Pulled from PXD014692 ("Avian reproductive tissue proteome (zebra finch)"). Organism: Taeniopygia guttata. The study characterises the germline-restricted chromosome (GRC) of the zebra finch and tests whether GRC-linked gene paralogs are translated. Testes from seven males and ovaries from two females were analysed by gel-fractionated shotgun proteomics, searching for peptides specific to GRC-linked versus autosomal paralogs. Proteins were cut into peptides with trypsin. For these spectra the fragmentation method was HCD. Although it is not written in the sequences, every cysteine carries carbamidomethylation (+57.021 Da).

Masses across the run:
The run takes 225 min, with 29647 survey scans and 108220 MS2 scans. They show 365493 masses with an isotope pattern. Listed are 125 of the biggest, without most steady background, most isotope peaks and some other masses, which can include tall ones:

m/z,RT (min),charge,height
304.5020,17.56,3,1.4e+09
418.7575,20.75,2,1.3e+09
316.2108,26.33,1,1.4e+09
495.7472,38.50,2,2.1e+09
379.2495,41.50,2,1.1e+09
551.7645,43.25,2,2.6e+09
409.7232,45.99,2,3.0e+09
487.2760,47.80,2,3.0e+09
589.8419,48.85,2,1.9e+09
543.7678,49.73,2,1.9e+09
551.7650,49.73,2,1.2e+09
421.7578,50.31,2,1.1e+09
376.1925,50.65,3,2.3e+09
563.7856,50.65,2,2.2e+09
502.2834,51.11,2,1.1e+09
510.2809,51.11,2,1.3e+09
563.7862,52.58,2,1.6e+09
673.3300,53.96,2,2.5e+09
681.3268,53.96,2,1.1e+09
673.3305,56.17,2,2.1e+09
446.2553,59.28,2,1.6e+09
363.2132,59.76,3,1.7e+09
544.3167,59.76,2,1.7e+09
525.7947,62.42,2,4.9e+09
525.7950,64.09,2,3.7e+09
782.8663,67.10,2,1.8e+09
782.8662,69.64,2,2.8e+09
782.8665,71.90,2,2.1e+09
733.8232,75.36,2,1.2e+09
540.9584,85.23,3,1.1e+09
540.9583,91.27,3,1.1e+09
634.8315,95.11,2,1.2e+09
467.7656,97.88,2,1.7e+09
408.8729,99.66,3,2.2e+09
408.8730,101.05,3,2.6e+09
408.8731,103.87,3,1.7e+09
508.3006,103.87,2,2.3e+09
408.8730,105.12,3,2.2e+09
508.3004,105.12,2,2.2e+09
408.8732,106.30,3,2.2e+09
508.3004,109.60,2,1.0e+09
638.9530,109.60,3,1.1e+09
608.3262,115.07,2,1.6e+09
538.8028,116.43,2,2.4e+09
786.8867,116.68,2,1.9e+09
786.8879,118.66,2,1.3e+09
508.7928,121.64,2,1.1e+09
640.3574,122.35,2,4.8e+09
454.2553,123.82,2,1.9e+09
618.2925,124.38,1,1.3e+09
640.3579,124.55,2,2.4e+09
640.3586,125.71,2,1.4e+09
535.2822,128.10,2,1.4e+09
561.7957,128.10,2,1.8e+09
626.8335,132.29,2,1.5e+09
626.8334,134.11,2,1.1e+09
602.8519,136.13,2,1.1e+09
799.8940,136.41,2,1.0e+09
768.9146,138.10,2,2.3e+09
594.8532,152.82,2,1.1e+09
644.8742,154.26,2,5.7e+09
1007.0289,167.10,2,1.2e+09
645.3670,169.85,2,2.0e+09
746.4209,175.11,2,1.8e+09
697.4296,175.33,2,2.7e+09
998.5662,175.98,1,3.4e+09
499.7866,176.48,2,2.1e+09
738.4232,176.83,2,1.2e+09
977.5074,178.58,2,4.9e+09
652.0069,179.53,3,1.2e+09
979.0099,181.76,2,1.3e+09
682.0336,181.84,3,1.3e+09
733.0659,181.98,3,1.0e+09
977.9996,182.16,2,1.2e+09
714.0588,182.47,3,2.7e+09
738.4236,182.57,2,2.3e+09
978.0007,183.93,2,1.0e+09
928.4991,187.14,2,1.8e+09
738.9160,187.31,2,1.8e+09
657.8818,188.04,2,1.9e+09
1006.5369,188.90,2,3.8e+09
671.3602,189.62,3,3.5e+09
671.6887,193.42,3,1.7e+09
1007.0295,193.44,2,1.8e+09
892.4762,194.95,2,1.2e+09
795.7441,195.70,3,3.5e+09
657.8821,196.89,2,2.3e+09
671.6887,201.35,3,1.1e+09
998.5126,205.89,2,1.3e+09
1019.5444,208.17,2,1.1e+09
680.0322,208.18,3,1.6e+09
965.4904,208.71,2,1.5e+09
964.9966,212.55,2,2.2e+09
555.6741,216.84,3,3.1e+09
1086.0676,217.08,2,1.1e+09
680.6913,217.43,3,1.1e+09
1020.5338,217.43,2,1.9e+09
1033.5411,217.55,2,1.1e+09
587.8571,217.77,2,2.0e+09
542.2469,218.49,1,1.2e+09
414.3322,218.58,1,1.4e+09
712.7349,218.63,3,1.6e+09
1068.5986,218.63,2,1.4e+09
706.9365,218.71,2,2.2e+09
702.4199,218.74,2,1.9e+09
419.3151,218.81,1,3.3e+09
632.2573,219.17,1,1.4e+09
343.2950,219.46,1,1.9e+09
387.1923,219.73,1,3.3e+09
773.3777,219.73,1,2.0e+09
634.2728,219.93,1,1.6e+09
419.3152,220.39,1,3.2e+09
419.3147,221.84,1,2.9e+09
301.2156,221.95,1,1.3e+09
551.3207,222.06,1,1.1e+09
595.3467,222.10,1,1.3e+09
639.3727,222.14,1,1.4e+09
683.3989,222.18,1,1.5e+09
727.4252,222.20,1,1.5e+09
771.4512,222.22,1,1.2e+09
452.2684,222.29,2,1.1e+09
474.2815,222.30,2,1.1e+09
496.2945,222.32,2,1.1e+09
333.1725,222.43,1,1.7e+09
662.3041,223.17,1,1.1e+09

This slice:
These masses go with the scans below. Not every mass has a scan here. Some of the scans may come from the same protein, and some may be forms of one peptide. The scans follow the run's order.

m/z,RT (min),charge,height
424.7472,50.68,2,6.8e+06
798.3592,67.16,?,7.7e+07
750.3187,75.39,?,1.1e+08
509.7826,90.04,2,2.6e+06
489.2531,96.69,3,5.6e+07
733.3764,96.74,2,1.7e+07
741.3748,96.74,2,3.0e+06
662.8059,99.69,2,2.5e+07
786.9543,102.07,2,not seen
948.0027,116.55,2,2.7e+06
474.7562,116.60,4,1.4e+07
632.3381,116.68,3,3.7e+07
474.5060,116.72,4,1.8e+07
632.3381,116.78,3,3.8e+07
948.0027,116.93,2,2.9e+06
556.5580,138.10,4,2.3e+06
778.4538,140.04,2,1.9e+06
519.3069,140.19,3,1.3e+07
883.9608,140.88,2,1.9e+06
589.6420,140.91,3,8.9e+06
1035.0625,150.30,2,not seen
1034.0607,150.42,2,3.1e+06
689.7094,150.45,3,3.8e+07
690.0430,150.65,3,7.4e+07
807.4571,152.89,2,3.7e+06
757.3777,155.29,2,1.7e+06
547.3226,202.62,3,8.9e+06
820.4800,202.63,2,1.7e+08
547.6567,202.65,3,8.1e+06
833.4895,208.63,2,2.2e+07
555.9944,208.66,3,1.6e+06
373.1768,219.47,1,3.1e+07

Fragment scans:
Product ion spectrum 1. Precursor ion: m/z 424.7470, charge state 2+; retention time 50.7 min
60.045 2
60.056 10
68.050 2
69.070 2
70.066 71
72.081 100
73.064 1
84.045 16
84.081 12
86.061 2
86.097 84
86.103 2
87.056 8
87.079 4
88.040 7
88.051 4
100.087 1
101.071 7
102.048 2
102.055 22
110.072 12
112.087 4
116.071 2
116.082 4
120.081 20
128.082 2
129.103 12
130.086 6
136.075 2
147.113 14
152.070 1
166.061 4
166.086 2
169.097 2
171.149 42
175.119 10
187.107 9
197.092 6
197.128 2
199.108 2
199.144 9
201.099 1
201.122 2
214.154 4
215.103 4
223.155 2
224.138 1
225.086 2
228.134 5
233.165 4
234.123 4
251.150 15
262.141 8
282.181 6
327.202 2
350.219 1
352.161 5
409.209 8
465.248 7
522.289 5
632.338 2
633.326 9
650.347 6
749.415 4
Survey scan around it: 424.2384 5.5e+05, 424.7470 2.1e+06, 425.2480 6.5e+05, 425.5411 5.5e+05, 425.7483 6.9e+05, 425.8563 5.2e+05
Fragment ions: y1 = 147.113, y2 = 262.141, y3 = 409.209, y4 = 522.289, y5 = 650.347, y6 = 749.415, b2 = 199.144, b3 = 327.202, y1-H2O = 129.103, y1-NH3 = 130.086, y5-H2O = 632.338, y5-NH3 = 633.326, a2 = 171.149, internal VQ = 228.134, imm V = 72.081, imm Q-NH3 = 84.045, imm K-NH3 = 84.081, imm L/I = 86.097, imm D = 88.040, imm Q = 101.071, imm F = 120.081
ID: VVQIFDK
Match probability: 99%
Lower-ranked matches: none close
Protein: UMP-CMP kinase (CMPK1, A0A674GJ51)

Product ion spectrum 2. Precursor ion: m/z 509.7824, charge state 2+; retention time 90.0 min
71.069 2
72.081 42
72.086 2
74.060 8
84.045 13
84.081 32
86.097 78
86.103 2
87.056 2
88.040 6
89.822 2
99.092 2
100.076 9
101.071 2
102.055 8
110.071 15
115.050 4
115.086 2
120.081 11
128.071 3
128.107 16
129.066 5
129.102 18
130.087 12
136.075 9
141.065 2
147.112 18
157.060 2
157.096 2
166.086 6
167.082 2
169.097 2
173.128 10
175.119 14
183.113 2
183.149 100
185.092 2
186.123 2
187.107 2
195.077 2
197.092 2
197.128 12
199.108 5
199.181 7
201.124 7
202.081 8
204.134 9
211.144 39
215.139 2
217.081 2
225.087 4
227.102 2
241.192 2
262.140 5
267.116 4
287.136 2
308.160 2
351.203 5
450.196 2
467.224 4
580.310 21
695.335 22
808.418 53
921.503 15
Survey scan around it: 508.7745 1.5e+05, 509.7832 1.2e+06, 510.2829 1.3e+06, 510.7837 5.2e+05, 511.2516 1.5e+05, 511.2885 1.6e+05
Fragment ions: y1 = 175.119, y3 = 467.224, y4 = 580.310, y5 = 695.335, y6 = 808.418, y7 = 921.503, b2 = 211.144, y2-NH3 = 287.136, y3-NH3 = 450.196, a2 = 183.149, imm E-H2O = 84.045, imm L/I = 86.097, imm D = 88.040, imm E = 102.055, imm Y = 136.075
ID: PIIDLYER
Match probability: 99%
Lower-ranked matches: none close
Protein: UMP-CMP kinase (CMPK1, A0A674GJ51)

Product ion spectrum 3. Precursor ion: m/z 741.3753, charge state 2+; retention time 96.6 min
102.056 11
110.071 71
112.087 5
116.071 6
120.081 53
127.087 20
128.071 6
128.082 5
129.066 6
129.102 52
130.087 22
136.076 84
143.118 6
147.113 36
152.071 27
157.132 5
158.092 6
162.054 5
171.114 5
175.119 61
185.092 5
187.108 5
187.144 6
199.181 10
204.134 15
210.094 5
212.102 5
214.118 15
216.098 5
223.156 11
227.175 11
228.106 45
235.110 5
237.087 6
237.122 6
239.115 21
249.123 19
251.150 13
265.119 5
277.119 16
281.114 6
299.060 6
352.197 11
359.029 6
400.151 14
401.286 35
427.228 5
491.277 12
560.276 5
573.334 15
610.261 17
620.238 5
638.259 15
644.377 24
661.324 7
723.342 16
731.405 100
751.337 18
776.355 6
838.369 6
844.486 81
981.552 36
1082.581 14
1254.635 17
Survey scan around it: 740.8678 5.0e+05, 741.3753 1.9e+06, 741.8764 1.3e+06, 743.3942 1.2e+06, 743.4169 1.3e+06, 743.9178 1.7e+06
Fragment ions: nothing assigned
ID: no reliable match

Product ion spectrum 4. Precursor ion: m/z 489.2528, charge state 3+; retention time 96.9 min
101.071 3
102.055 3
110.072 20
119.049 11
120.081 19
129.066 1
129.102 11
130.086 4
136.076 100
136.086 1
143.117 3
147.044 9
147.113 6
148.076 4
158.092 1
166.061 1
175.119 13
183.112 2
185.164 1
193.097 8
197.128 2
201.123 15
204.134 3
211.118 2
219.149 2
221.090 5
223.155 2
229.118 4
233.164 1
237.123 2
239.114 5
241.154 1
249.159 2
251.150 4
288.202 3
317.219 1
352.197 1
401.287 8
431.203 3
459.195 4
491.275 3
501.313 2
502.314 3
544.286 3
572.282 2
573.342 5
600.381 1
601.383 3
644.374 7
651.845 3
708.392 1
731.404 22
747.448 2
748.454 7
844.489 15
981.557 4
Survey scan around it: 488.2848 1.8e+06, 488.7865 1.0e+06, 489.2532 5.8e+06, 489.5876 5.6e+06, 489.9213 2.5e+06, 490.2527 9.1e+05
Fragment ions: y1 = 175.119, y2 = 288.202, y3 = 401.287, y5 = 573.342, y6 = 644.374, y7 = 731.404, y8 = 844.489, y9 = 981.557, y9(2+) = 491.275, y12(2+) = 651.845, b2 = 221.090, y1-NH3 = 158.092, a2 = 193.097, internal AG-CO = 101.071, internal AG = 129.066, internal LS-H2O = 183.112, internal LS = 201.123, internal TH-CO = 211.118, internal HL-CO = 223.155, internal DL = 229.118, internal TH = 239.114, internal HL = 251.150, internal THL = 352.197, internal GYTH = 459.195, imm H = 110.072, imm Y = 136.076
ID: YGYTHLSAGDLLR
Match probability: 99%
Lower-ranked matches: none close
Protein: UMP-CMP kinase (CMPK1, A0A674GJ51)

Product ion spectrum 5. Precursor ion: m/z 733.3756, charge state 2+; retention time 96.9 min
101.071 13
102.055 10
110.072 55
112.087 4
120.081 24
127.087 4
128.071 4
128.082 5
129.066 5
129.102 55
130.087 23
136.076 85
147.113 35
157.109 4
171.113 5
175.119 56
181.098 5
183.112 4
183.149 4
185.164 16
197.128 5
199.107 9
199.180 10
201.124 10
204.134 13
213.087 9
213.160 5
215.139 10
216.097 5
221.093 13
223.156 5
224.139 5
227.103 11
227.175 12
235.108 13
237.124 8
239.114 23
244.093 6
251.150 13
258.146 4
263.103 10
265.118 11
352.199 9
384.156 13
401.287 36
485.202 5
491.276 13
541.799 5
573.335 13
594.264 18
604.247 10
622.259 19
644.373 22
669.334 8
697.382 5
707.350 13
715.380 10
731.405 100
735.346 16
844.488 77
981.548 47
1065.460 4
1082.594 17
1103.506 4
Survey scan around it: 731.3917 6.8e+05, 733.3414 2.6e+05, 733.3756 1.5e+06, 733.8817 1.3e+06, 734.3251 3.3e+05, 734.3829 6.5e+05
The same neutral mass as scan 4, at another charge and at about the same time. Recurring here: scan 4's y1, y3, y5, y6, y7, y8, y9 and y9(2+).
Fragment ions: y1 = 175.119, y3 = 401.287, y5 = 573.335, y6 = 644.373, y7 = 731.405, y8 = 844.488, y9 = 981.548, y9(2+) = 491.276, y10 = 1082.594, y10(2+) = 541.799, b2 = 221.093, b3 = 384.156, b4 = 485.202, b5 = 622.259, b6 = 735.346, b10 = 1065.460, y1-H2O = 157.109, b5-H2O = 604.247, a5 = 594.264, a6 = 707.350, internal AG-CO = 101.071, internal AG = 129.066, internal LS-H2O = 183.112, internal LL-CO = 199.180, internal LS = 201.124, internal SAG = 216.097, internal HL-CO = 223.156, internal LL = 227.175, internal YT-CO = 237.124, internal TH = 239.114, internal AGD = 244.093, internal HL = 251.150, internal YT = 265.118, internal THL = 352.199, imm H = 110.072, imm R-NH3 = 112.087, imm Y = 136.076
ID: YGYTHLSAGDLLR
Match probability: 99%
Lower-ranked matches: none close
Protein: UMP-CMP kinase (CMPK1, A0A674GJ51)

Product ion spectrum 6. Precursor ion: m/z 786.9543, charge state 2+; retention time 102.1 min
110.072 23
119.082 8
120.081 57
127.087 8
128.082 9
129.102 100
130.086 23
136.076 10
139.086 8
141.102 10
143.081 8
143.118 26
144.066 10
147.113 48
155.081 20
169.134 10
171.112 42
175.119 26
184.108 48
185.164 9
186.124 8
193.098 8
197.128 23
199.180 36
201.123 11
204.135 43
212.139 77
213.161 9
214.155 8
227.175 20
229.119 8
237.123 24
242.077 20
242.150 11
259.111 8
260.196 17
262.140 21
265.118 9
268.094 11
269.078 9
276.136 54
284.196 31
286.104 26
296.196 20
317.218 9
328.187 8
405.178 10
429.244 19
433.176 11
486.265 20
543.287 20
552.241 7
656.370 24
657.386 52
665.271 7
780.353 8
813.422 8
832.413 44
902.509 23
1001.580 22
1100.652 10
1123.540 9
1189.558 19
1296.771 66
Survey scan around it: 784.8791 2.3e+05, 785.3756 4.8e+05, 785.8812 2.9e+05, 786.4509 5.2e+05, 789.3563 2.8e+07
Fragment ions: y1 = 147.113, y2 = 204.135, y5 = 429.244, y6 = 486.265, y7 = 543.287, y8 = 656.370, y10 = 902.509, y11 = 1001.580, y12 = 1100.652, y14 = 1296.771, b2 = 276.136, y1-H2O = 129.102, y1-NH3 = 130.086, y2-H2O = 186.124, b2-CH4SO = 212.139, b2-NH3 = 259.111, internal PVV = 296.196, imm F = 120.081
ID: M[Oxidation]KPVVVFVLGGPGAGK with an M+1 precursor
Match probability: 99%
Lower-ranked matches: none close
Protein: UMP-CMP kinase (CMPK1, A0A674GJ51)

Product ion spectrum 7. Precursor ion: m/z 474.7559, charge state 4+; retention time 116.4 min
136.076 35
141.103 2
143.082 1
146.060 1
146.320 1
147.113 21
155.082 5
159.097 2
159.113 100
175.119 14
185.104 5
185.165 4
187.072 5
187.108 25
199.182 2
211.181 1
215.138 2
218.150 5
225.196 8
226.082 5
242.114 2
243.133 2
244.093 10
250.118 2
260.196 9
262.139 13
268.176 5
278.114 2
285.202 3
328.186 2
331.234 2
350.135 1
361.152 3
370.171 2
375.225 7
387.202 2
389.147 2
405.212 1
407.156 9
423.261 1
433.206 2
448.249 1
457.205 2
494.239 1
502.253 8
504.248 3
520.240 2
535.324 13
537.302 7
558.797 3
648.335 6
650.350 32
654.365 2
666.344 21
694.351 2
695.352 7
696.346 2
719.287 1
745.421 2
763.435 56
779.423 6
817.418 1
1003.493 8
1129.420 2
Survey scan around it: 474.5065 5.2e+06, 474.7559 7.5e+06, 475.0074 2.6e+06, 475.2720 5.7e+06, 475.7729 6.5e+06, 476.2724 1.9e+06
Fragment ions: y1 = 147.113, y2 = 260.196, y3 = 423.261, y4 = 537.302, y5 = 666.344, y6 = 779.423, b2 = 285.202, b6 = 654.365, b7 = 817.418, b9 = 1003.493, b9(2+) = 502.253, b10(2+) = 558.797, y5-H2O = 648.335, b2-NH3 = 268.176, internal PGS = 242.114, internal YGE = 350.135, internal PGSQ = 370.171, internal ENY-H2O = 389.147, internal ENY = 407.156, internal IENY = 520.240, imm Y = 136.076
ID: KRPGSQYGELIENYIK with an M+1 precursor
Match probability: 99%
Lower-ranked matches: none close
Protein: UMP-CMP kinase (CMPK1, A0A674GJ51)

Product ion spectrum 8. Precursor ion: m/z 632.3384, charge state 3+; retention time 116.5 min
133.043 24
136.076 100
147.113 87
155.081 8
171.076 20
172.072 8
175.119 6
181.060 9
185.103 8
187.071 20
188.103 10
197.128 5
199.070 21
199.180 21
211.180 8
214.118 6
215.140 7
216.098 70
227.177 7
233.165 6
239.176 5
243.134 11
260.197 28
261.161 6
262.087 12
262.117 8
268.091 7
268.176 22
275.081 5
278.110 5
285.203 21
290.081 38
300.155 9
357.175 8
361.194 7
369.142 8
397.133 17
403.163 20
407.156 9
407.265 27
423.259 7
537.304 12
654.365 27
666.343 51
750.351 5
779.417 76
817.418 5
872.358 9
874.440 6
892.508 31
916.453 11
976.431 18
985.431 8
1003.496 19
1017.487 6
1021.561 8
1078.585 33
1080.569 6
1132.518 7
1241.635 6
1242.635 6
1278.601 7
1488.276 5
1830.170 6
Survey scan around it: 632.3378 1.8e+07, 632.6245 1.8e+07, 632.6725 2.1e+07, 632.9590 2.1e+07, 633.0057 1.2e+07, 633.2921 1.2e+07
Fragment ions: y1 = 147.113, y2 = 260.197, y3 = 423.259, y4 = 537.304, y5 = 666.343, y6 = 779.417, y7 = 892.508, y8 = 1021.561, y9 = 1078.585, y10 = 1241.635, b2 = 285.203, b6 = 654.365, b7 = 817.418, b8 = 874.440, b9 = 1003.496, b2-NH3 = 268.176, internal PG = 155.081, internal GE = 187.071, internal SQ-CO = 188.103, internal LI-CO = 199.180, internal EL-CO = 215.140, internal SQ = 216.098, internal LI = 227.177, internal EL = 243.134, internal NY = 278.110, internal GEL = 300.155, internal IEN = 357.175, internal ENY = 407.156, imm Y = 136.076, y10 isotope = 1242.635
ID: KRPGSQYGELIENYIK
Match probability: 99%
Lower-ranked matches: none close
Protein: UMP-CMP kinase (CMPK1, A0A674GJ51)

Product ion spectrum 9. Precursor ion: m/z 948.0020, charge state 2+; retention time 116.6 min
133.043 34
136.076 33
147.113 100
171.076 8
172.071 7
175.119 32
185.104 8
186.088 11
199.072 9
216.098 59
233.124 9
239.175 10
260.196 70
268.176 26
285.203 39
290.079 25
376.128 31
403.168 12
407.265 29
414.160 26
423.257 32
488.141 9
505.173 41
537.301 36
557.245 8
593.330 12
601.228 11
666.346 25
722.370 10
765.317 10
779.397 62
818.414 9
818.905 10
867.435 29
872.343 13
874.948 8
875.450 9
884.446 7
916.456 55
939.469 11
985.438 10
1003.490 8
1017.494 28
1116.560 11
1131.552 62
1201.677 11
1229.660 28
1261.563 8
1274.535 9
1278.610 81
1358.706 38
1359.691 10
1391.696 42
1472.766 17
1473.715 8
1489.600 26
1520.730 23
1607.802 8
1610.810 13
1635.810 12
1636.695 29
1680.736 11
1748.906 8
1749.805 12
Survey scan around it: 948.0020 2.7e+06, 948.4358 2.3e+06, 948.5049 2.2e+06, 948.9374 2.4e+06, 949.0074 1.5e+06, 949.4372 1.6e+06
Same neutral mass as scan 8, at another charge and at about the same time. The peaks in common include that scan's b2, b9, y1, y2, y3, y4 and y5.
Fragment ions: y1 = 147.113, y2 = 260.196, y3 = 423.257, y4 = 537.301, y5 = 666.346, y14 = 1610.810, b2 = 285.203, b9 = 1003.490, b10 = 1116.560, b11 = 1229.660, b12 = 1358.706, b13 = 1472.766, b14 = 1635.810, b14(2+) = 818.414, b15 = 1748.906, b15(2+) = 874.948, y15-NH3(2+) = 875.450, b2-NH3 = 268.176, imm Y = 136.076
ID: KRPGSQYGELIENYIK
Match probability: 99%
Lower-ranked matches: none close
Protein: UMP-CMP kinase (CMPK1, A0A674GJ51)

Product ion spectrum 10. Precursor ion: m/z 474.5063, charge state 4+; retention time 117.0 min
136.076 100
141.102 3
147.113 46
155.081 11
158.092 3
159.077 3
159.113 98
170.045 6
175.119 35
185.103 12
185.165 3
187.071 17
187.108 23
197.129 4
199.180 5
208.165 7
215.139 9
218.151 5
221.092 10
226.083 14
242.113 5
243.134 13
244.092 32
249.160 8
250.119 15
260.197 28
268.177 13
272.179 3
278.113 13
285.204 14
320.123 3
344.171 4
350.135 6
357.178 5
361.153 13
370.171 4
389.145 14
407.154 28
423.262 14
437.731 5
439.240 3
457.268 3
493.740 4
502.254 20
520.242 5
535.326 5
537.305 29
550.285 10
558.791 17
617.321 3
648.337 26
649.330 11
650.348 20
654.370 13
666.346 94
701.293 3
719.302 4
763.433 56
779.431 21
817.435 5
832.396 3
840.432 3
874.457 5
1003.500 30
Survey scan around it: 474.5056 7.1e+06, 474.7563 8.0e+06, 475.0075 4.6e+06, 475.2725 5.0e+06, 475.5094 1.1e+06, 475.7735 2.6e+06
Same neutral mass as scan 8, in a different charge state and at about the same time. The peaks in common include that scan's b8, b9, y1, y2, y3, y4, y5 and y6.
Fragment ions: y1 = 147.113, y2 = 260.197, y3 = 423.262, y4 = 537.305, y5 = 666.346, y6 = 779.431, b2 = 285.204, b6 = 654.370, b7 = 817.435, b8 = 874.457, b8(2+) = 437.731, b9 = 1003.500, b9(2+) = 502.254, b10(2+) = 558.791, y5-H2O = 648.337, b2-NH3 = 268.177, b9-NH3(2+) = 493.740, b10-NH3(2+) = 550.285, internal PG = 155.081, internal GE-CO = 159.077, internal GE = 187.071, internal EL-CO = 215.139, internal YG = 221.092, internal EN-H2O = 226.083, internal PGS = 242.113, internal EL = 243.134, internal EN = 244.092, internal NY-CO = 250.119, internal NY = 278.113, internal YGE = 350.135, internal IEN = 357.178, internal PGSQ = 370.171, internal ENY-H2O = 389.145, internal ENY = 407.154, internal IENY = 520.242, imm Y = 136.076
ID: KRPGSQYGELIENYIK
Match probability: 99%
Lower-ranked matches: none close
Protein: UMP-CMP kinase (CMPK1, A0A674GJ51)

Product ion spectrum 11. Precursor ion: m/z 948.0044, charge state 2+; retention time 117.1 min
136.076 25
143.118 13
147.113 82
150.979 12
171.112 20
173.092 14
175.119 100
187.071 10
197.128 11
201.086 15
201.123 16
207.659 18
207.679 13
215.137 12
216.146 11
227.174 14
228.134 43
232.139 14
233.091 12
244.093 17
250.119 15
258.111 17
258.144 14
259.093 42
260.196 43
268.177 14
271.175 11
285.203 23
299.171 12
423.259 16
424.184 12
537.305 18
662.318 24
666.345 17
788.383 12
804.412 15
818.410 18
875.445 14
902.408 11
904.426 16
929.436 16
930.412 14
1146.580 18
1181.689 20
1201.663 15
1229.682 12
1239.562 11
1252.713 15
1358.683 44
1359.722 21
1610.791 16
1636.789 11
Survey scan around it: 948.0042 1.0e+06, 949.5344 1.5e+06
The same neutral mass as scan 8, at another charge. Shared peaks include that scan's b2, y1, y2, y3, y4 and y5.
Fragment ions: y1 = 147.113, y2 = 260.196, y3 = 423.259, y4 = 537.305, y5 = 666.345, y14 = 1610.791, b2 = 285.203, b12 = 1358.683, b14(2+) = 818.410, y15-NH3(2+) = 875.445, b2-NH3 = 268.177, imm Y = 136.076
ID: KRPGSQYGELIENYIK
Match probability: 90%
Lower-ranked matches: none close
Protein: UMP-CMP kinase (CMPK1, A0A674GJ51)

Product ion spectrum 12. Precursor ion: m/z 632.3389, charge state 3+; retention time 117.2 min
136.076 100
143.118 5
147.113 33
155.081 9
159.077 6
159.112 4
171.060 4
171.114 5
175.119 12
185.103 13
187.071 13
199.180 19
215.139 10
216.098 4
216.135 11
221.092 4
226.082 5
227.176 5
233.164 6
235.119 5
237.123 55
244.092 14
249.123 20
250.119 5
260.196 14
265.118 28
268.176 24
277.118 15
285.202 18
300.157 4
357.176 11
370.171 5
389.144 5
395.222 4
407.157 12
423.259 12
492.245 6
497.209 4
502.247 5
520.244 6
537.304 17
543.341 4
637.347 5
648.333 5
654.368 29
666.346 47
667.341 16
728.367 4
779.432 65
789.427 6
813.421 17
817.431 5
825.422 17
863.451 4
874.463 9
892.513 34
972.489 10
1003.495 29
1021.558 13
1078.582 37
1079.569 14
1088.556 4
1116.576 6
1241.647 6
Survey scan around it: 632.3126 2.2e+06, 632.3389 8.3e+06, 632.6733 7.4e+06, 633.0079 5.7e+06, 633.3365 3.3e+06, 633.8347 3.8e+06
Same neutral mass as scan 11, at another charge and at about the same time. The peaks in common include that scan's b2, y1, y2, y3, y4 and y5.
Fragment ions: y1 = 147.113, y2 = 260.196, y3 = 423.259, y4 = 537.304, y5 = 666.346, y6 = 779.432, y7 = 892.513, y8 = 1021.558, y9 = 1078.582, y10 = 1241.647, b2 = 285.202, b6 = 654.368, b7 = 817.431, b8 = 874.463, b9 = 1003.495, b9(2+) = 502.247, b10 = 1116.576, y5-H2O = 648.333, b2-NH3 = 268.176, b6-NH3 = 637.347, b13-NH3(2+) = 728.367, internal PG = 155.081, internal GE-CO = 159.077, internal GE = 187.071, internal LI-CO = 199.180, internal SQ = 216.098, internal YG = 221.092, internal EN-H2O = 226.082, internal LI = 227.176, internal EN = 244.092, internal GEL = 300.157, internal IEN = 357.176, internal PGSQ = 370.171, internal ENY-H2O = 389.144, internal ENY = 407.157, internal IENY = 520.244, imm Y = 136.076
ID: KRPGSQYGELIENYIK
Match probability: 99%
Lower-ranked matches: none close
Protein: UMP-CMP kinase (CMPK1, A0A674GJ51)

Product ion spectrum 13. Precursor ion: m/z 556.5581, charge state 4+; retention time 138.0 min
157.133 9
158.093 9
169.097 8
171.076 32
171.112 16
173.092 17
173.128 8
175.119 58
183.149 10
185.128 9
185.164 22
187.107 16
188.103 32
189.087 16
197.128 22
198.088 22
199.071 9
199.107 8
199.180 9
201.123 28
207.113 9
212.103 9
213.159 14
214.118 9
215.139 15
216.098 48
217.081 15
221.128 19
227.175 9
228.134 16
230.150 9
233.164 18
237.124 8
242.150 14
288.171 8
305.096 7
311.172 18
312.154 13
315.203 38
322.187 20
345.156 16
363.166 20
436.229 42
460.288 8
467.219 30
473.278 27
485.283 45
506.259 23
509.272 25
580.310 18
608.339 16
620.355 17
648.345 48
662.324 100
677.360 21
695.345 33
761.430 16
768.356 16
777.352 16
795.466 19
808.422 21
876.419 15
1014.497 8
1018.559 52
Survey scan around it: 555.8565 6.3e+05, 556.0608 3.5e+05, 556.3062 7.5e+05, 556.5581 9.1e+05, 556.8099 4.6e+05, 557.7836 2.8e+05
Relative to scan 2, the neutral mass is about 1204.65 Da heavier. Shared peaks include that scan's y1, y4 and y6.
Fragment ions: y1 = 175.119, y4 = 580.310, y6 = 808.422, y8 = 1018.559, b4 = 485.283, b5 = 648.345, b6 = 761.430, y1-NH3 = 158.093, a5 = 620.355, internal TYLQ = 506.259
ID: RINTYLQSTKPIIDLYER
Match probability: 99%
Lower-ranked matches: none close
Protein: UMP-CMP kinase (CMPK1, A0A674GJ51)

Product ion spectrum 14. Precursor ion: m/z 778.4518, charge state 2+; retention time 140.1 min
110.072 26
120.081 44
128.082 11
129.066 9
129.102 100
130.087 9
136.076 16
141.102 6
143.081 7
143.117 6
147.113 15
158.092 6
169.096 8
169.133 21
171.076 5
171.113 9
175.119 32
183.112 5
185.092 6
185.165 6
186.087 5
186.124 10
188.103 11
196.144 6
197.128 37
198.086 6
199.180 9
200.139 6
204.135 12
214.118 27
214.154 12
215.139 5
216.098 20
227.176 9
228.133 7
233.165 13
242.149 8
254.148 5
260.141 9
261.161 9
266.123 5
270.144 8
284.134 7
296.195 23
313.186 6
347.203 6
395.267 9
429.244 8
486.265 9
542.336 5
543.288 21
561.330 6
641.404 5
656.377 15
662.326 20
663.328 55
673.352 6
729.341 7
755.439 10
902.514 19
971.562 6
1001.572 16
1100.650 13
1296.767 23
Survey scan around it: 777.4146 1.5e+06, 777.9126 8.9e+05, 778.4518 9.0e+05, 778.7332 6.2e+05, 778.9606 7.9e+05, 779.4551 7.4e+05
Fragment ions: y1 = 147.113, y2 = 204.135, y5 = 429.244, y6 = 486.265, y7 = 543.288, y8 = 656.377, y9 = 755.439, y10 = 902.514, y11 = 1001.572, y12 = 1100.650, y14 = 1296.767, b2 = 260.141, y1-H2O = 129.102, y1-NH3 = 130.087, y2-H2O = 186.124, internal GAG = 186.087, internal LGG = 228.133, internal PVV = 296.195, internal PVVV = 395.267, internal PVVVF = 542.336, internal PVVVFV = 641.404, imm F = 120.081
ID: MKPVVVFVLGGPGAGK
Match probability: 99%
Lower-ranked matches: none close
Protein: UMP-CMP kinase (CMPK1, A0A674GJ51)

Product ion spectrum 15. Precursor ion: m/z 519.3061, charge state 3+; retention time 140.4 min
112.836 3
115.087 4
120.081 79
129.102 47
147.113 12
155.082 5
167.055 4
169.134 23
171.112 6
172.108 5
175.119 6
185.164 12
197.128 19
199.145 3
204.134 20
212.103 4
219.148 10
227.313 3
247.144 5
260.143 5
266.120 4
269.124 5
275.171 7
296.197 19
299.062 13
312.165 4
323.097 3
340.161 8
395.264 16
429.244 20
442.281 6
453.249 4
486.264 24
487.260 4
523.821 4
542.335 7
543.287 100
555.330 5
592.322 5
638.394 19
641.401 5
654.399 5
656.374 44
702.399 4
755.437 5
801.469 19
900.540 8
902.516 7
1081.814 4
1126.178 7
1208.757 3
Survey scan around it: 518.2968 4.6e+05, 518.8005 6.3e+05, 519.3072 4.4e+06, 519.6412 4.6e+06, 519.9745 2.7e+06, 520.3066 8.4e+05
Same neutral mass as scan 14, at another charge and at about the same time. The peaks in common include that scan's y1, y2, y5, y6, y7, y8, y9 and y10.
Fragment ions: y1 = 147.113, y2 = 204.134, y3 = 275.171, y5 = 429.244, y6 = 486.264, y7 = 543.287, y8 = 656.374, y9 = 755.437, y10 = 902.516, b2 = 260.143, b5 = 555.330, b6 = 654.399, b7 = 801.469, b8 = 900.540, y1-H2O = 129.102, internal GP = 155.082, internal PV-CO = 169.134, internal LG = 171.112, internal PV = 197.128, internal VV = 199.145, internal GGP = 212.103, internal VF-CO = 219.148, internal VF = 247.144, internal GGPG = 269.124, internal PVV = 296.197, internal PVVV = 395.264, internal PVVVF = 542.335, internal PVVVFV = 641.401, imm F = 120.081
ID: MKPVVVFVLGGPGAGK
Match probability: 99%
Lower-ranked matches: none close
Protein: UMP-CMP kinase (CMPK1, A0A674GJ51)

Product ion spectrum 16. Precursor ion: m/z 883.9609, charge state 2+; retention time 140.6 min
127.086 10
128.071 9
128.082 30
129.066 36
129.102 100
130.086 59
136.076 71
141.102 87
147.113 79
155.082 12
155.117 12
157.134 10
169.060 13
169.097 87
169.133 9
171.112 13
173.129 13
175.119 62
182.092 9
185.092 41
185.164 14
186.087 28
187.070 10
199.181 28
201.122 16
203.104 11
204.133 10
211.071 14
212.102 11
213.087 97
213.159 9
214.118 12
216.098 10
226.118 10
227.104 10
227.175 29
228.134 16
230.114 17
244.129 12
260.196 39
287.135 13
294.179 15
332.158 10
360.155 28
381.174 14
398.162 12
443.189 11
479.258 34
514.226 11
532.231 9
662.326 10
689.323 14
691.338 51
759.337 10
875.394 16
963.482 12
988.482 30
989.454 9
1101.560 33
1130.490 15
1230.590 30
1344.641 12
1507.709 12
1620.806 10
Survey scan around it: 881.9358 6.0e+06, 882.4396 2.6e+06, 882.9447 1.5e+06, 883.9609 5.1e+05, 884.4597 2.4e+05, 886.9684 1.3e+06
Compared with scan 9, the neutral mass is about 128.08 Da lighter. The peaks in common include scan 9's y1 and y2. Shifted by that mass: scan 9's b9 to 875.394 (b8 here), b10 to 988.482 (b9 here), b11 to 1101.560 (b10 here), b14 to 1507.709 (b13 here), b15 to 1620.806 (b14 here).
Fragment ions: y1 = 147.113, y2 = 260.196, b6 = 689.323, b8 = 875.394, b9 = 988.482, b10 = 1101.560, b11 = 1230.590, b12 = 1344.641, b13 = 1507.709, b14 = 1620.806, y1-H2O = 129.102, y1-NH3 = 130.086, imm Y = 136.076
ID: RPGSQYGELIENYIK
Match probability: 99%
Lower-ranked matches: none close
Protein: UMP-CMP kinase (CMPK1, A0A674GJ51)

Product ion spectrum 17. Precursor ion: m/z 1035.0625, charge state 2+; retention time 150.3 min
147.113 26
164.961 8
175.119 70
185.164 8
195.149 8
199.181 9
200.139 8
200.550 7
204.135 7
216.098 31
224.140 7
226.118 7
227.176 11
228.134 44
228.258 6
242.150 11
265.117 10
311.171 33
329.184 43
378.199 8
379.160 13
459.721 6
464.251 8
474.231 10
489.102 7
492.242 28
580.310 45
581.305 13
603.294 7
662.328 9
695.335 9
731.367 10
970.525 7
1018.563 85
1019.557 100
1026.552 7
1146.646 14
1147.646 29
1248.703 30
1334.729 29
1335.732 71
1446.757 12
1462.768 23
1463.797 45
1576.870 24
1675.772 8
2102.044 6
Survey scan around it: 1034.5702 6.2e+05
Fragment ions: y1 = 175.119, y4 = 580.310, y5 = 695.335, y8 = 1018.563, y9 = 1146.646, y11 = 1334.729, y12 = 1462.768, b2 = 228.134, b3 = 329.184, b4 = 492.242, b3-H2O = 311.171, b4-H2O = 474.231, a2 = 200.139, a4 = 464.251, internal II-CO = 199.181, internal NT = 216.098, internal II = 227.176, internal LQ = 242.150, internal TY = 265.117, internal TYL = 378.199, internal NTY = 379.160, y8 isotope = 1019.557, y9 isotope = 1147.646, y11 isotope = 1335.732
ID: INTYLQSTKPIIDLYER with an M+2 precursor
Match probability: 98%
Lower-ranked matches: none close
Protein: UMP-CMP kinase (CMPK1, A0A674GJ51)

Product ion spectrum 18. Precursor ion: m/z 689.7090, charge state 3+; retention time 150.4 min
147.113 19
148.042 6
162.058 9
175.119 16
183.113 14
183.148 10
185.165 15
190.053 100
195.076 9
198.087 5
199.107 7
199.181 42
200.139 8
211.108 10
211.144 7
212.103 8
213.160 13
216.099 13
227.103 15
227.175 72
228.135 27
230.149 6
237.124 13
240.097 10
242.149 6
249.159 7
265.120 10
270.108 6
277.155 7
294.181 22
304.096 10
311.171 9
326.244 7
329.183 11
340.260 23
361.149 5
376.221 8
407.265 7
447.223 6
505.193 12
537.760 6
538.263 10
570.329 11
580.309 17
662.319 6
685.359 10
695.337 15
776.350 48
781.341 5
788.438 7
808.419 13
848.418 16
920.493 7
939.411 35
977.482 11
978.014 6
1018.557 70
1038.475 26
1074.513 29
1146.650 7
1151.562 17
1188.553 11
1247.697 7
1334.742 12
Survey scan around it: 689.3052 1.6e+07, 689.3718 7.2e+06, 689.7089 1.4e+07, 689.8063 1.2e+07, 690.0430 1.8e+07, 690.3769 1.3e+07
Compared with scan 13, the neutral mass is about 156.10 Da lighter. Recurring here: that scan's y1, y4, y6 and y8. Moved by the same mass: that scan's b4 to 329.183 (b3 here).
Fragment ions: y1 = 175.119, y4 = 580.309, y5 = 695.337, y6 = 808.419, y8 = 1018.557, y9 = 1146.650, y10 = 1247.697, y11 = 1334.742, y13(2+) = 788.438, y15(2+) = 920.493, b2 = 228.135, b3 = 329.183, b2-NH3 = 211.108, b3-H2O = 311.171, a2 = 200.139
ID: INTYLQSTKPIIDLYER
Match probability: 99%
Lower-ranked matches: none close
Protein: UMP-CMP kinase (CMPK1, A0A674GJ51)

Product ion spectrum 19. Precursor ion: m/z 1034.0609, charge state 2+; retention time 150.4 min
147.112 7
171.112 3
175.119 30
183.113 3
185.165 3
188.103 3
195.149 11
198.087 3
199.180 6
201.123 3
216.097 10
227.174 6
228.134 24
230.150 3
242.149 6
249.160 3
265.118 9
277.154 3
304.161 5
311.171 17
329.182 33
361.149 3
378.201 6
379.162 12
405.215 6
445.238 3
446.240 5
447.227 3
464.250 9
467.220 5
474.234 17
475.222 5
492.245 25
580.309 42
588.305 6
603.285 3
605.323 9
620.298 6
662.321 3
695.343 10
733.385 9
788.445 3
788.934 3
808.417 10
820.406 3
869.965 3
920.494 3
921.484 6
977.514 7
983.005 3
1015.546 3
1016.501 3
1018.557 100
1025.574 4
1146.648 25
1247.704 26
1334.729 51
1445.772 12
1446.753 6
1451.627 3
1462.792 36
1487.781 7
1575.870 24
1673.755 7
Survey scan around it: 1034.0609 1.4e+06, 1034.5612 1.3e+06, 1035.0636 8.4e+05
The same neutral mass as scan 18, in a different charge state and at about the same time. Recurring here: scan 18's y5, y6, y8, y9, y10, y11, y13(2+) and y15(2+).
Fragment ions: y1 = 175.119, y2 = 304.161, y3 = 467.220, y4 = 580.309, y5 = 695.343, y6 = 808.417, y8 = 1018.557, y9 = 1146.648, y10 = 1247.704, y11 = 1334.729, y12 = 1462.792, y13 = 1575.870, y13(2+) = 788.445, y14(2+) = 869.965, y15(2+) = 920.494, y16(2+) = 977.514, b2 = 228.134, b3 = 329.182, b4 = 492.245, b5 = 605.323, b6 = 733.385, y12-NH3 = 1445.772, b3-H2O = 311.171, b4-H2O = 474.234, b4-NH3 = 475.222, b5-NH3 = 588.305, a4 = 464.250, internal NT-CO = 188.103, internal NT-H2O = 198.087, internal II-CO = 199.180, internal NT = 216.097, internal II = 227.174, internal TK = 230.150, internal LQ = 242.149, internal YL-CO = 249.160, internal TY = 265.118, internal YL = 277.154, internal NTY-H2O = 361.149, internal TYL = 378.201, internal NTY = 379.162, internal YLQ = 405.215, internal QSTK = 445.238
ID: INTYLQSTKPIIDLYER
Match probability: 99%
Lower-ranked matches: none close
Protein: UMP-CMP kinase (CMPK1, A0A674GJ51)

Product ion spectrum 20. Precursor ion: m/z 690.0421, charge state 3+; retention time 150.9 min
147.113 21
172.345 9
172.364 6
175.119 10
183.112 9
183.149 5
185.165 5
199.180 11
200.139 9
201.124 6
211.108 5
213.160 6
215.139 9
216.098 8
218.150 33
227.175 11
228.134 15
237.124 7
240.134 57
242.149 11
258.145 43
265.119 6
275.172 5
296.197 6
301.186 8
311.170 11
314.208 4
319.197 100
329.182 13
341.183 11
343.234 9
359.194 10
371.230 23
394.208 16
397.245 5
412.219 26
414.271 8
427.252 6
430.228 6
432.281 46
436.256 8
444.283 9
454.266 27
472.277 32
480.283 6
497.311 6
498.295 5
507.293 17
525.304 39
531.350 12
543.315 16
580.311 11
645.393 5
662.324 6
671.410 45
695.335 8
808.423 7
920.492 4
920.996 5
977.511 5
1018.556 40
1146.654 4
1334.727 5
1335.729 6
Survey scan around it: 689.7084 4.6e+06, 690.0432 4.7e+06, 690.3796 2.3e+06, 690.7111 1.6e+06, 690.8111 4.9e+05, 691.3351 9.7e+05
Fragment ions: y1 = 175.119, y4 = 580.311, y5 = 695.335, y6 = 808.423, y8 = 1018.556, y9 = 1146.654, y11 = 1334.727, y15(2+) = 920.492, y16(2+) = 977.511, b2 = 228.134, b3 = 329.182, b2-NH3 = 211.108, b3-H2O = 311.170, a2 = 200.139, a3 = 301.186, y15(2+) isotope = 920.996, y11 isotope = 1335.729
ID: INTYLQSTKPIIDLYER with an M+1 precursor
Match probability: 99%
Lower-ranked matches: none close
Protein: UMP-CMP kinase (CMPK1, A0A674GJ51)

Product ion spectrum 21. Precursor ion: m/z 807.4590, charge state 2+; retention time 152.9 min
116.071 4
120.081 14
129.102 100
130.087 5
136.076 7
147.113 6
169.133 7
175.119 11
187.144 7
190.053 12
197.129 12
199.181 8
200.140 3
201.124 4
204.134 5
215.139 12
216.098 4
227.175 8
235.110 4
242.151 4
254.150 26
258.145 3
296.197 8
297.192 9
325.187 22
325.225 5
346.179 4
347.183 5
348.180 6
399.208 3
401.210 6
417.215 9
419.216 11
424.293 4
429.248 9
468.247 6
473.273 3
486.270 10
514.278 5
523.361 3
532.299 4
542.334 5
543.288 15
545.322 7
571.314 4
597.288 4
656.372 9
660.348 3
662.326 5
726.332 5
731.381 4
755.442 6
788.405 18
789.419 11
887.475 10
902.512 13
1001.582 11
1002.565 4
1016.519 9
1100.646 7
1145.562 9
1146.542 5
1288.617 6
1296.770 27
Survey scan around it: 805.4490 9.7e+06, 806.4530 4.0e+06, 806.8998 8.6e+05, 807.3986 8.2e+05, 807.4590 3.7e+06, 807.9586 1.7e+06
Relative to scan 15, this peptide measures about 58.01 Da heavier. The peaks in common include that scan's y1, y2, y5, y6, y7, y8, y9 and y10.
Fragment ions: y1 = 147.113, y2 = 204.134, y5 = 429.248, y6 = 486.270, y7 = 543.288, y8 = 656.372, y9 = 755.442, y10 = 902.512, y11 = 1001.582, y12 = 1100.646, y14 = 1296.770, b1 = 190.053, b4 = 514.278, y1-H2O = 129.102, y1-NH3 = 130.087, y3-NH3 = 258.145, b2-CH4SO = 254.150, internal PVV = 296.197, internal LGGP = 325.187, internal KPV = 325.225, internal KPVV = 424.293, internal PVVVF = 542.334, imm F = 120.081
ID: [Acetyl]-M[Oxidation]KPVVVFVLGGPGAGK
Match probability: 99%
Lower-ranked matches: none close
Protein: UMP-CMP kinase (CMPK1, A0A674GJ51)

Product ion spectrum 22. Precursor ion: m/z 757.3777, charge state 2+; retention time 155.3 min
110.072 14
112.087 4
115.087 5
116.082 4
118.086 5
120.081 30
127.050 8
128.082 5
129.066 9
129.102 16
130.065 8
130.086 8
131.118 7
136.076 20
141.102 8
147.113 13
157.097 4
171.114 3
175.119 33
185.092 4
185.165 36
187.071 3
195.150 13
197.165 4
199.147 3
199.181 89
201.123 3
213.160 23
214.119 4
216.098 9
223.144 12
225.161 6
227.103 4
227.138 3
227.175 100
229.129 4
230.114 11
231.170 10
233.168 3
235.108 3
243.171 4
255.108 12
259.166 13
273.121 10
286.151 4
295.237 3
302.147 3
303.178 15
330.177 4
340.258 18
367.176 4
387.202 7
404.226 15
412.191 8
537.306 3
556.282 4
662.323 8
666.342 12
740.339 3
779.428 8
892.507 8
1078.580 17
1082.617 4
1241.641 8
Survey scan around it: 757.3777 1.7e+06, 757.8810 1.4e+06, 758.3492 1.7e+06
Compared with scan 9, this peptide measures about 381.25 Da lighter. The peaks in common include that scan's y1, y4 and y5.
Fragment ions: y1 = 147.113, y4 = 537.306, y5 = 666.342, y6 = 779.428, y7 = 892.507, y9 = 1078.580, y10 = 1241.641, b3 = 273.121, y1-H2O = 129.102, y1-NH3 = 130.086, y2-NH3 = 243.171, b2-H2O = 127.050, b3-H2O = 255.108, imm Y = 136.076
ID: GSQYGELIENYIK
Match probability: 99%
Lower-ranked matches: none close
Protein: UMP-CMP kinase (CMPK1, A0A674GJ51)

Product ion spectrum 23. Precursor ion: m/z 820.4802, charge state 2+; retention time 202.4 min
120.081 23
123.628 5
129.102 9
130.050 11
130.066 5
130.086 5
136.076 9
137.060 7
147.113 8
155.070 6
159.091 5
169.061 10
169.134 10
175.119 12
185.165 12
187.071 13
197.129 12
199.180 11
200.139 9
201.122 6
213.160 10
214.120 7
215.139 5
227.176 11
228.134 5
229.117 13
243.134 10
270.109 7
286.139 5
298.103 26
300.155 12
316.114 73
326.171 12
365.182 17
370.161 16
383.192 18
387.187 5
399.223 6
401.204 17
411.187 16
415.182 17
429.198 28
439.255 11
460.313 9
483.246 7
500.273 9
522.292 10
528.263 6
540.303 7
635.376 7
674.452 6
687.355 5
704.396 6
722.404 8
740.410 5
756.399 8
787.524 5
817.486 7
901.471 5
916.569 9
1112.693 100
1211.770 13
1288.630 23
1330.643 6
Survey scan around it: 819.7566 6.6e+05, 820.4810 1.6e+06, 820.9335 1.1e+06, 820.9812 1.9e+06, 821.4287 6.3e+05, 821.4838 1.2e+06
Fragment ions: y1 = 147.113, y4 = 460.313, y6 = 674.452, y7 = 787.524, y8 = 916.569, y10 = 1112.693, y11 = 1211.770, b2 = 187.071, b3 = 316.114, b4 = 429.198, b5 = 528.263, y1-H2O = 129.102, y1-NH3 = 130.086, b2-H2O = 169.061, b3-H2O = 298.103, b4-H2O = 411.187, a4 = 401.204, a5 = 500.273, internal VP-CO = 169.134, internal IV-CO = 185.165, internal VP = 197.129, internal LL-CO = 199.180, internal IS = 201.122, internal IV = 213.160, internal IT = 215.139, internal LL = 227.176, internal VE = 229.117, internal EI = 243.134, internal GEI = 300.155, internal PVE = 326.171, internal GEIV = 399.223, internal EIVP = 439.255, internal PVEIT = 540.303
ID: EGEIVPVEITISLLK
Match probability: 99%
Lower-ranked matches: none close
Protein: UMP-CMP kinase (CMPK1, A0A674GJ51)

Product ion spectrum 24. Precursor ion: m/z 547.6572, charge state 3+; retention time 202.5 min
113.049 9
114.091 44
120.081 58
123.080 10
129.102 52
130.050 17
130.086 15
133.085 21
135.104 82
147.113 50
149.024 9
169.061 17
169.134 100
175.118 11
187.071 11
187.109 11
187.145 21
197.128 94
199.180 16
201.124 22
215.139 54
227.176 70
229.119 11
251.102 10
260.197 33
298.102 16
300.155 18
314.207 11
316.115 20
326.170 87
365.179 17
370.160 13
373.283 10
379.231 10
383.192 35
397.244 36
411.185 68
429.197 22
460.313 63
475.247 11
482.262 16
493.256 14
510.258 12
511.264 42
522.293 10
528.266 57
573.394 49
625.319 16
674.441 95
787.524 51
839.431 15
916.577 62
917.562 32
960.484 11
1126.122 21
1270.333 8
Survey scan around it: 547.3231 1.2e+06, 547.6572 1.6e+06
Fragment ions: y1 = 147.113, y2 = 260.197, y3 = 373.283, y3(2+) = 187.145, y4 = 460.313, y5 = 573.394, y6 = 674.441, y7 = 787.524, y8 = 916.577, b2 = 187.071, b3 = 316.115, b4 = 429.197, b5 = 528.266, b6 = 625.319, y1-H2O = 129.102, y1-NH3 = 130.086, b2-H2O = 169.061, b3-H2O = 298.102, b4-H2O = 411.185, b5-H2O = 510.258, internal GEI = 300.155, internal ISL = 314.207, internal PVE = 326.170, b5-H2O isotope = 511.264
ID: EGEIVPVEITISLLK with an M+1 precursor
Match probability: 99%
Lower-ranked matches: none close
Protein: UMP-CMP kinase (CMPK1, A0A674GJ51)

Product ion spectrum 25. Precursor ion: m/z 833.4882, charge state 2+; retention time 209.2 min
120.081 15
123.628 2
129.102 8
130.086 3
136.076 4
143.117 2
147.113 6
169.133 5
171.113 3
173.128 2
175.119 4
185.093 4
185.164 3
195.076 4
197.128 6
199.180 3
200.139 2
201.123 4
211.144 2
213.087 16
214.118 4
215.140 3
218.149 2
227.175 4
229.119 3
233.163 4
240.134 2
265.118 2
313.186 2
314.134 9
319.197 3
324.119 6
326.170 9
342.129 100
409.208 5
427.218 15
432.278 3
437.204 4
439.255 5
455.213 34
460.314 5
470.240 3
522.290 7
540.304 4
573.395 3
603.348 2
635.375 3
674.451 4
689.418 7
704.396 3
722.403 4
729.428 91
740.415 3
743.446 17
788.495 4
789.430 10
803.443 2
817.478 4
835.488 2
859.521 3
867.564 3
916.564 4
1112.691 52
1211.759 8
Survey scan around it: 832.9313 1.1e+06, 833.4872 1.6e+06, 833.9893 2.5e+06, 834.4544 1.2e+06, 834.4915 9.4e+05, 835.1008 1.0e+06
Compared with scan 23, this peptide measures about 26.02 Da heavier. The peaks in common include that scan's y1, y4, y8, y10 and y11. Shifted by that mass: that scan's b2 to 213.087, b3 to 342.129, b4 to 455.213.
Fragment ions: y1 = 147.113, y4 = 460.314, y5 = 573.395, y8 = 916.564, y10 = 1112.691, y11 = 1211.759, b2 = 213.087, b3 = 342.129, b4 = 455.213, y1-H2O = 129.102, y1-NH3 = 130.086, b2-H2O = 195.076, b3-H2O = 324.119, b4-H2O = 437.204, a2 = 185.093, a3 = 314.134, a4 = 427.218, internal VP-CO = 169.133, internal IS-CO = 173.128, internal VP = 197.128, internal LL-CO = 199.180, internal IS = 201.123, internal IT = 215.140, internal LL = 227.175, internal VE = 229.119, internal PVE = 326.170, internal EIVP = 439.255, internal PVEIT = 540.304
ID: [Delta:H(2)C(2)]-EGEIVPVEITISLLK
Match probability: 85%
Lower-ranked matches: none close
Protein: UMP-CMP kinase (CMPK1, A0A674GJ51)

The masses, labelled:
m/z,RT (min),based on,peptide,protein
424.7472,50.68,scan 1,VVQIFDK,CMPK1
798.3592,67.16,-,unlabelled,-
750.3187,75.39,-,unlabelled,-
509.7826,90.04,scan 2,PIIDLYER,CMPK1
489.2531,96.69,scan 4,YGYTHLSAGDLLR,CMPK1
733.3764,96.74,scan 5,YGYTHLSAGDLLR,CMPK1
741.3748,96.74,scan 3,unlabelled,-
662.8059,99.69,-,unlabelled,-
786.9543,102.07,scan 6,M[Oxidation]KPVVVFVLGGPGAGK with an M+1 precursor,CMPK1
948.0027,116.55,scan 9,KRPGSQYGELIENYIK,CMPK1
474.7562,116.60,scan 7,KRPGSQYGELIENYIK with an M+1 precursor,CMPK1
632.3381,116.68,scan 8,KRPGSQYGELIENYIK,CMPK1
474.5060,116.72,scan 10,KRPGSQYGELIENYIK,CMPK1
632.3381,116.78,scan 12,KRPGSQYGELIENYIK,CMPK1
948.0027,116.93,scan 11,KRPGSQYGELIENYIK,CMPK1
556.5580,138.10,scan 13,RINTYLQSTKPIIDLYER,CMPK1
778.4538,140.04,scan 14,MKPVVVFVLGGPGAGK,CMPK1
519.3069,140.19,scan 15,MKPVVVFVLGGPGAGK,CMPK1
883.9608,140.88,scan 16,RPGSQYGELIENYIK,CMPK1
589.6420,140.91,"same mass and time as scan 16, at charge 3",RPGSQYGELIENYIK,CMPK1
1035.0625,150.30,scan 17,INTYLQSTKPIIDLYER with an M+2 precursor,CMPK1
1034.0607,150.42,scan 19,INTYLQSTKPIIDLYER,CMPK1
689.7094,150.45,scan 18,INTYLQSTKPIIDLYER,CMPK1
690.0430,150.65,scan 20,INTYLQSTKPIIDLYER with an M+1 precursor,CMPK1
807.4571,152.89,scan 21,[Acetyl]-M[Oxidation]KPVVVFVLGGPGAGK,CMPK1
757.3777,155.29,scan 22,GSQYGELIENYIK,CMPK1
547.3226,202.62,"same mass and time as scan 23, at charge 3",EGEIVPVEITISLLK,CMPK1
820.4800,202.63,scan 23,EGEIVPVEITISLLK,CMPK1
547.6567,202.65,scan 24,EGEIVPVEITISLLK with an M+1 precursor,CMPK1
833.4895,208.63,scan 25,[Delta:H(2)C(2)]-EGEIVPVEITISLLK,CMPK1
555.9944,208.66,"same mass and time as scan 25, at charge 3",[Delta:H(2)C(2)]-EGEIVPVEITISLLK,CMPK1
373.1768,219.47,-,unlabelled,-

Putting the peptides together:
- Scans 1, 2, 4, 5, 6, 7, 8, 9, 10, 11, 12, 13, 14, 15, 16, 17, 18, 19, 20, 21, 22, 23, 24 and 25: 10 peptides of UMP-CMP kinase (CMPK1, A0A674GJ51). These scans cover residues 1-16, 27-39, 43-73, 151-168 and 188-194 of its 196 residues.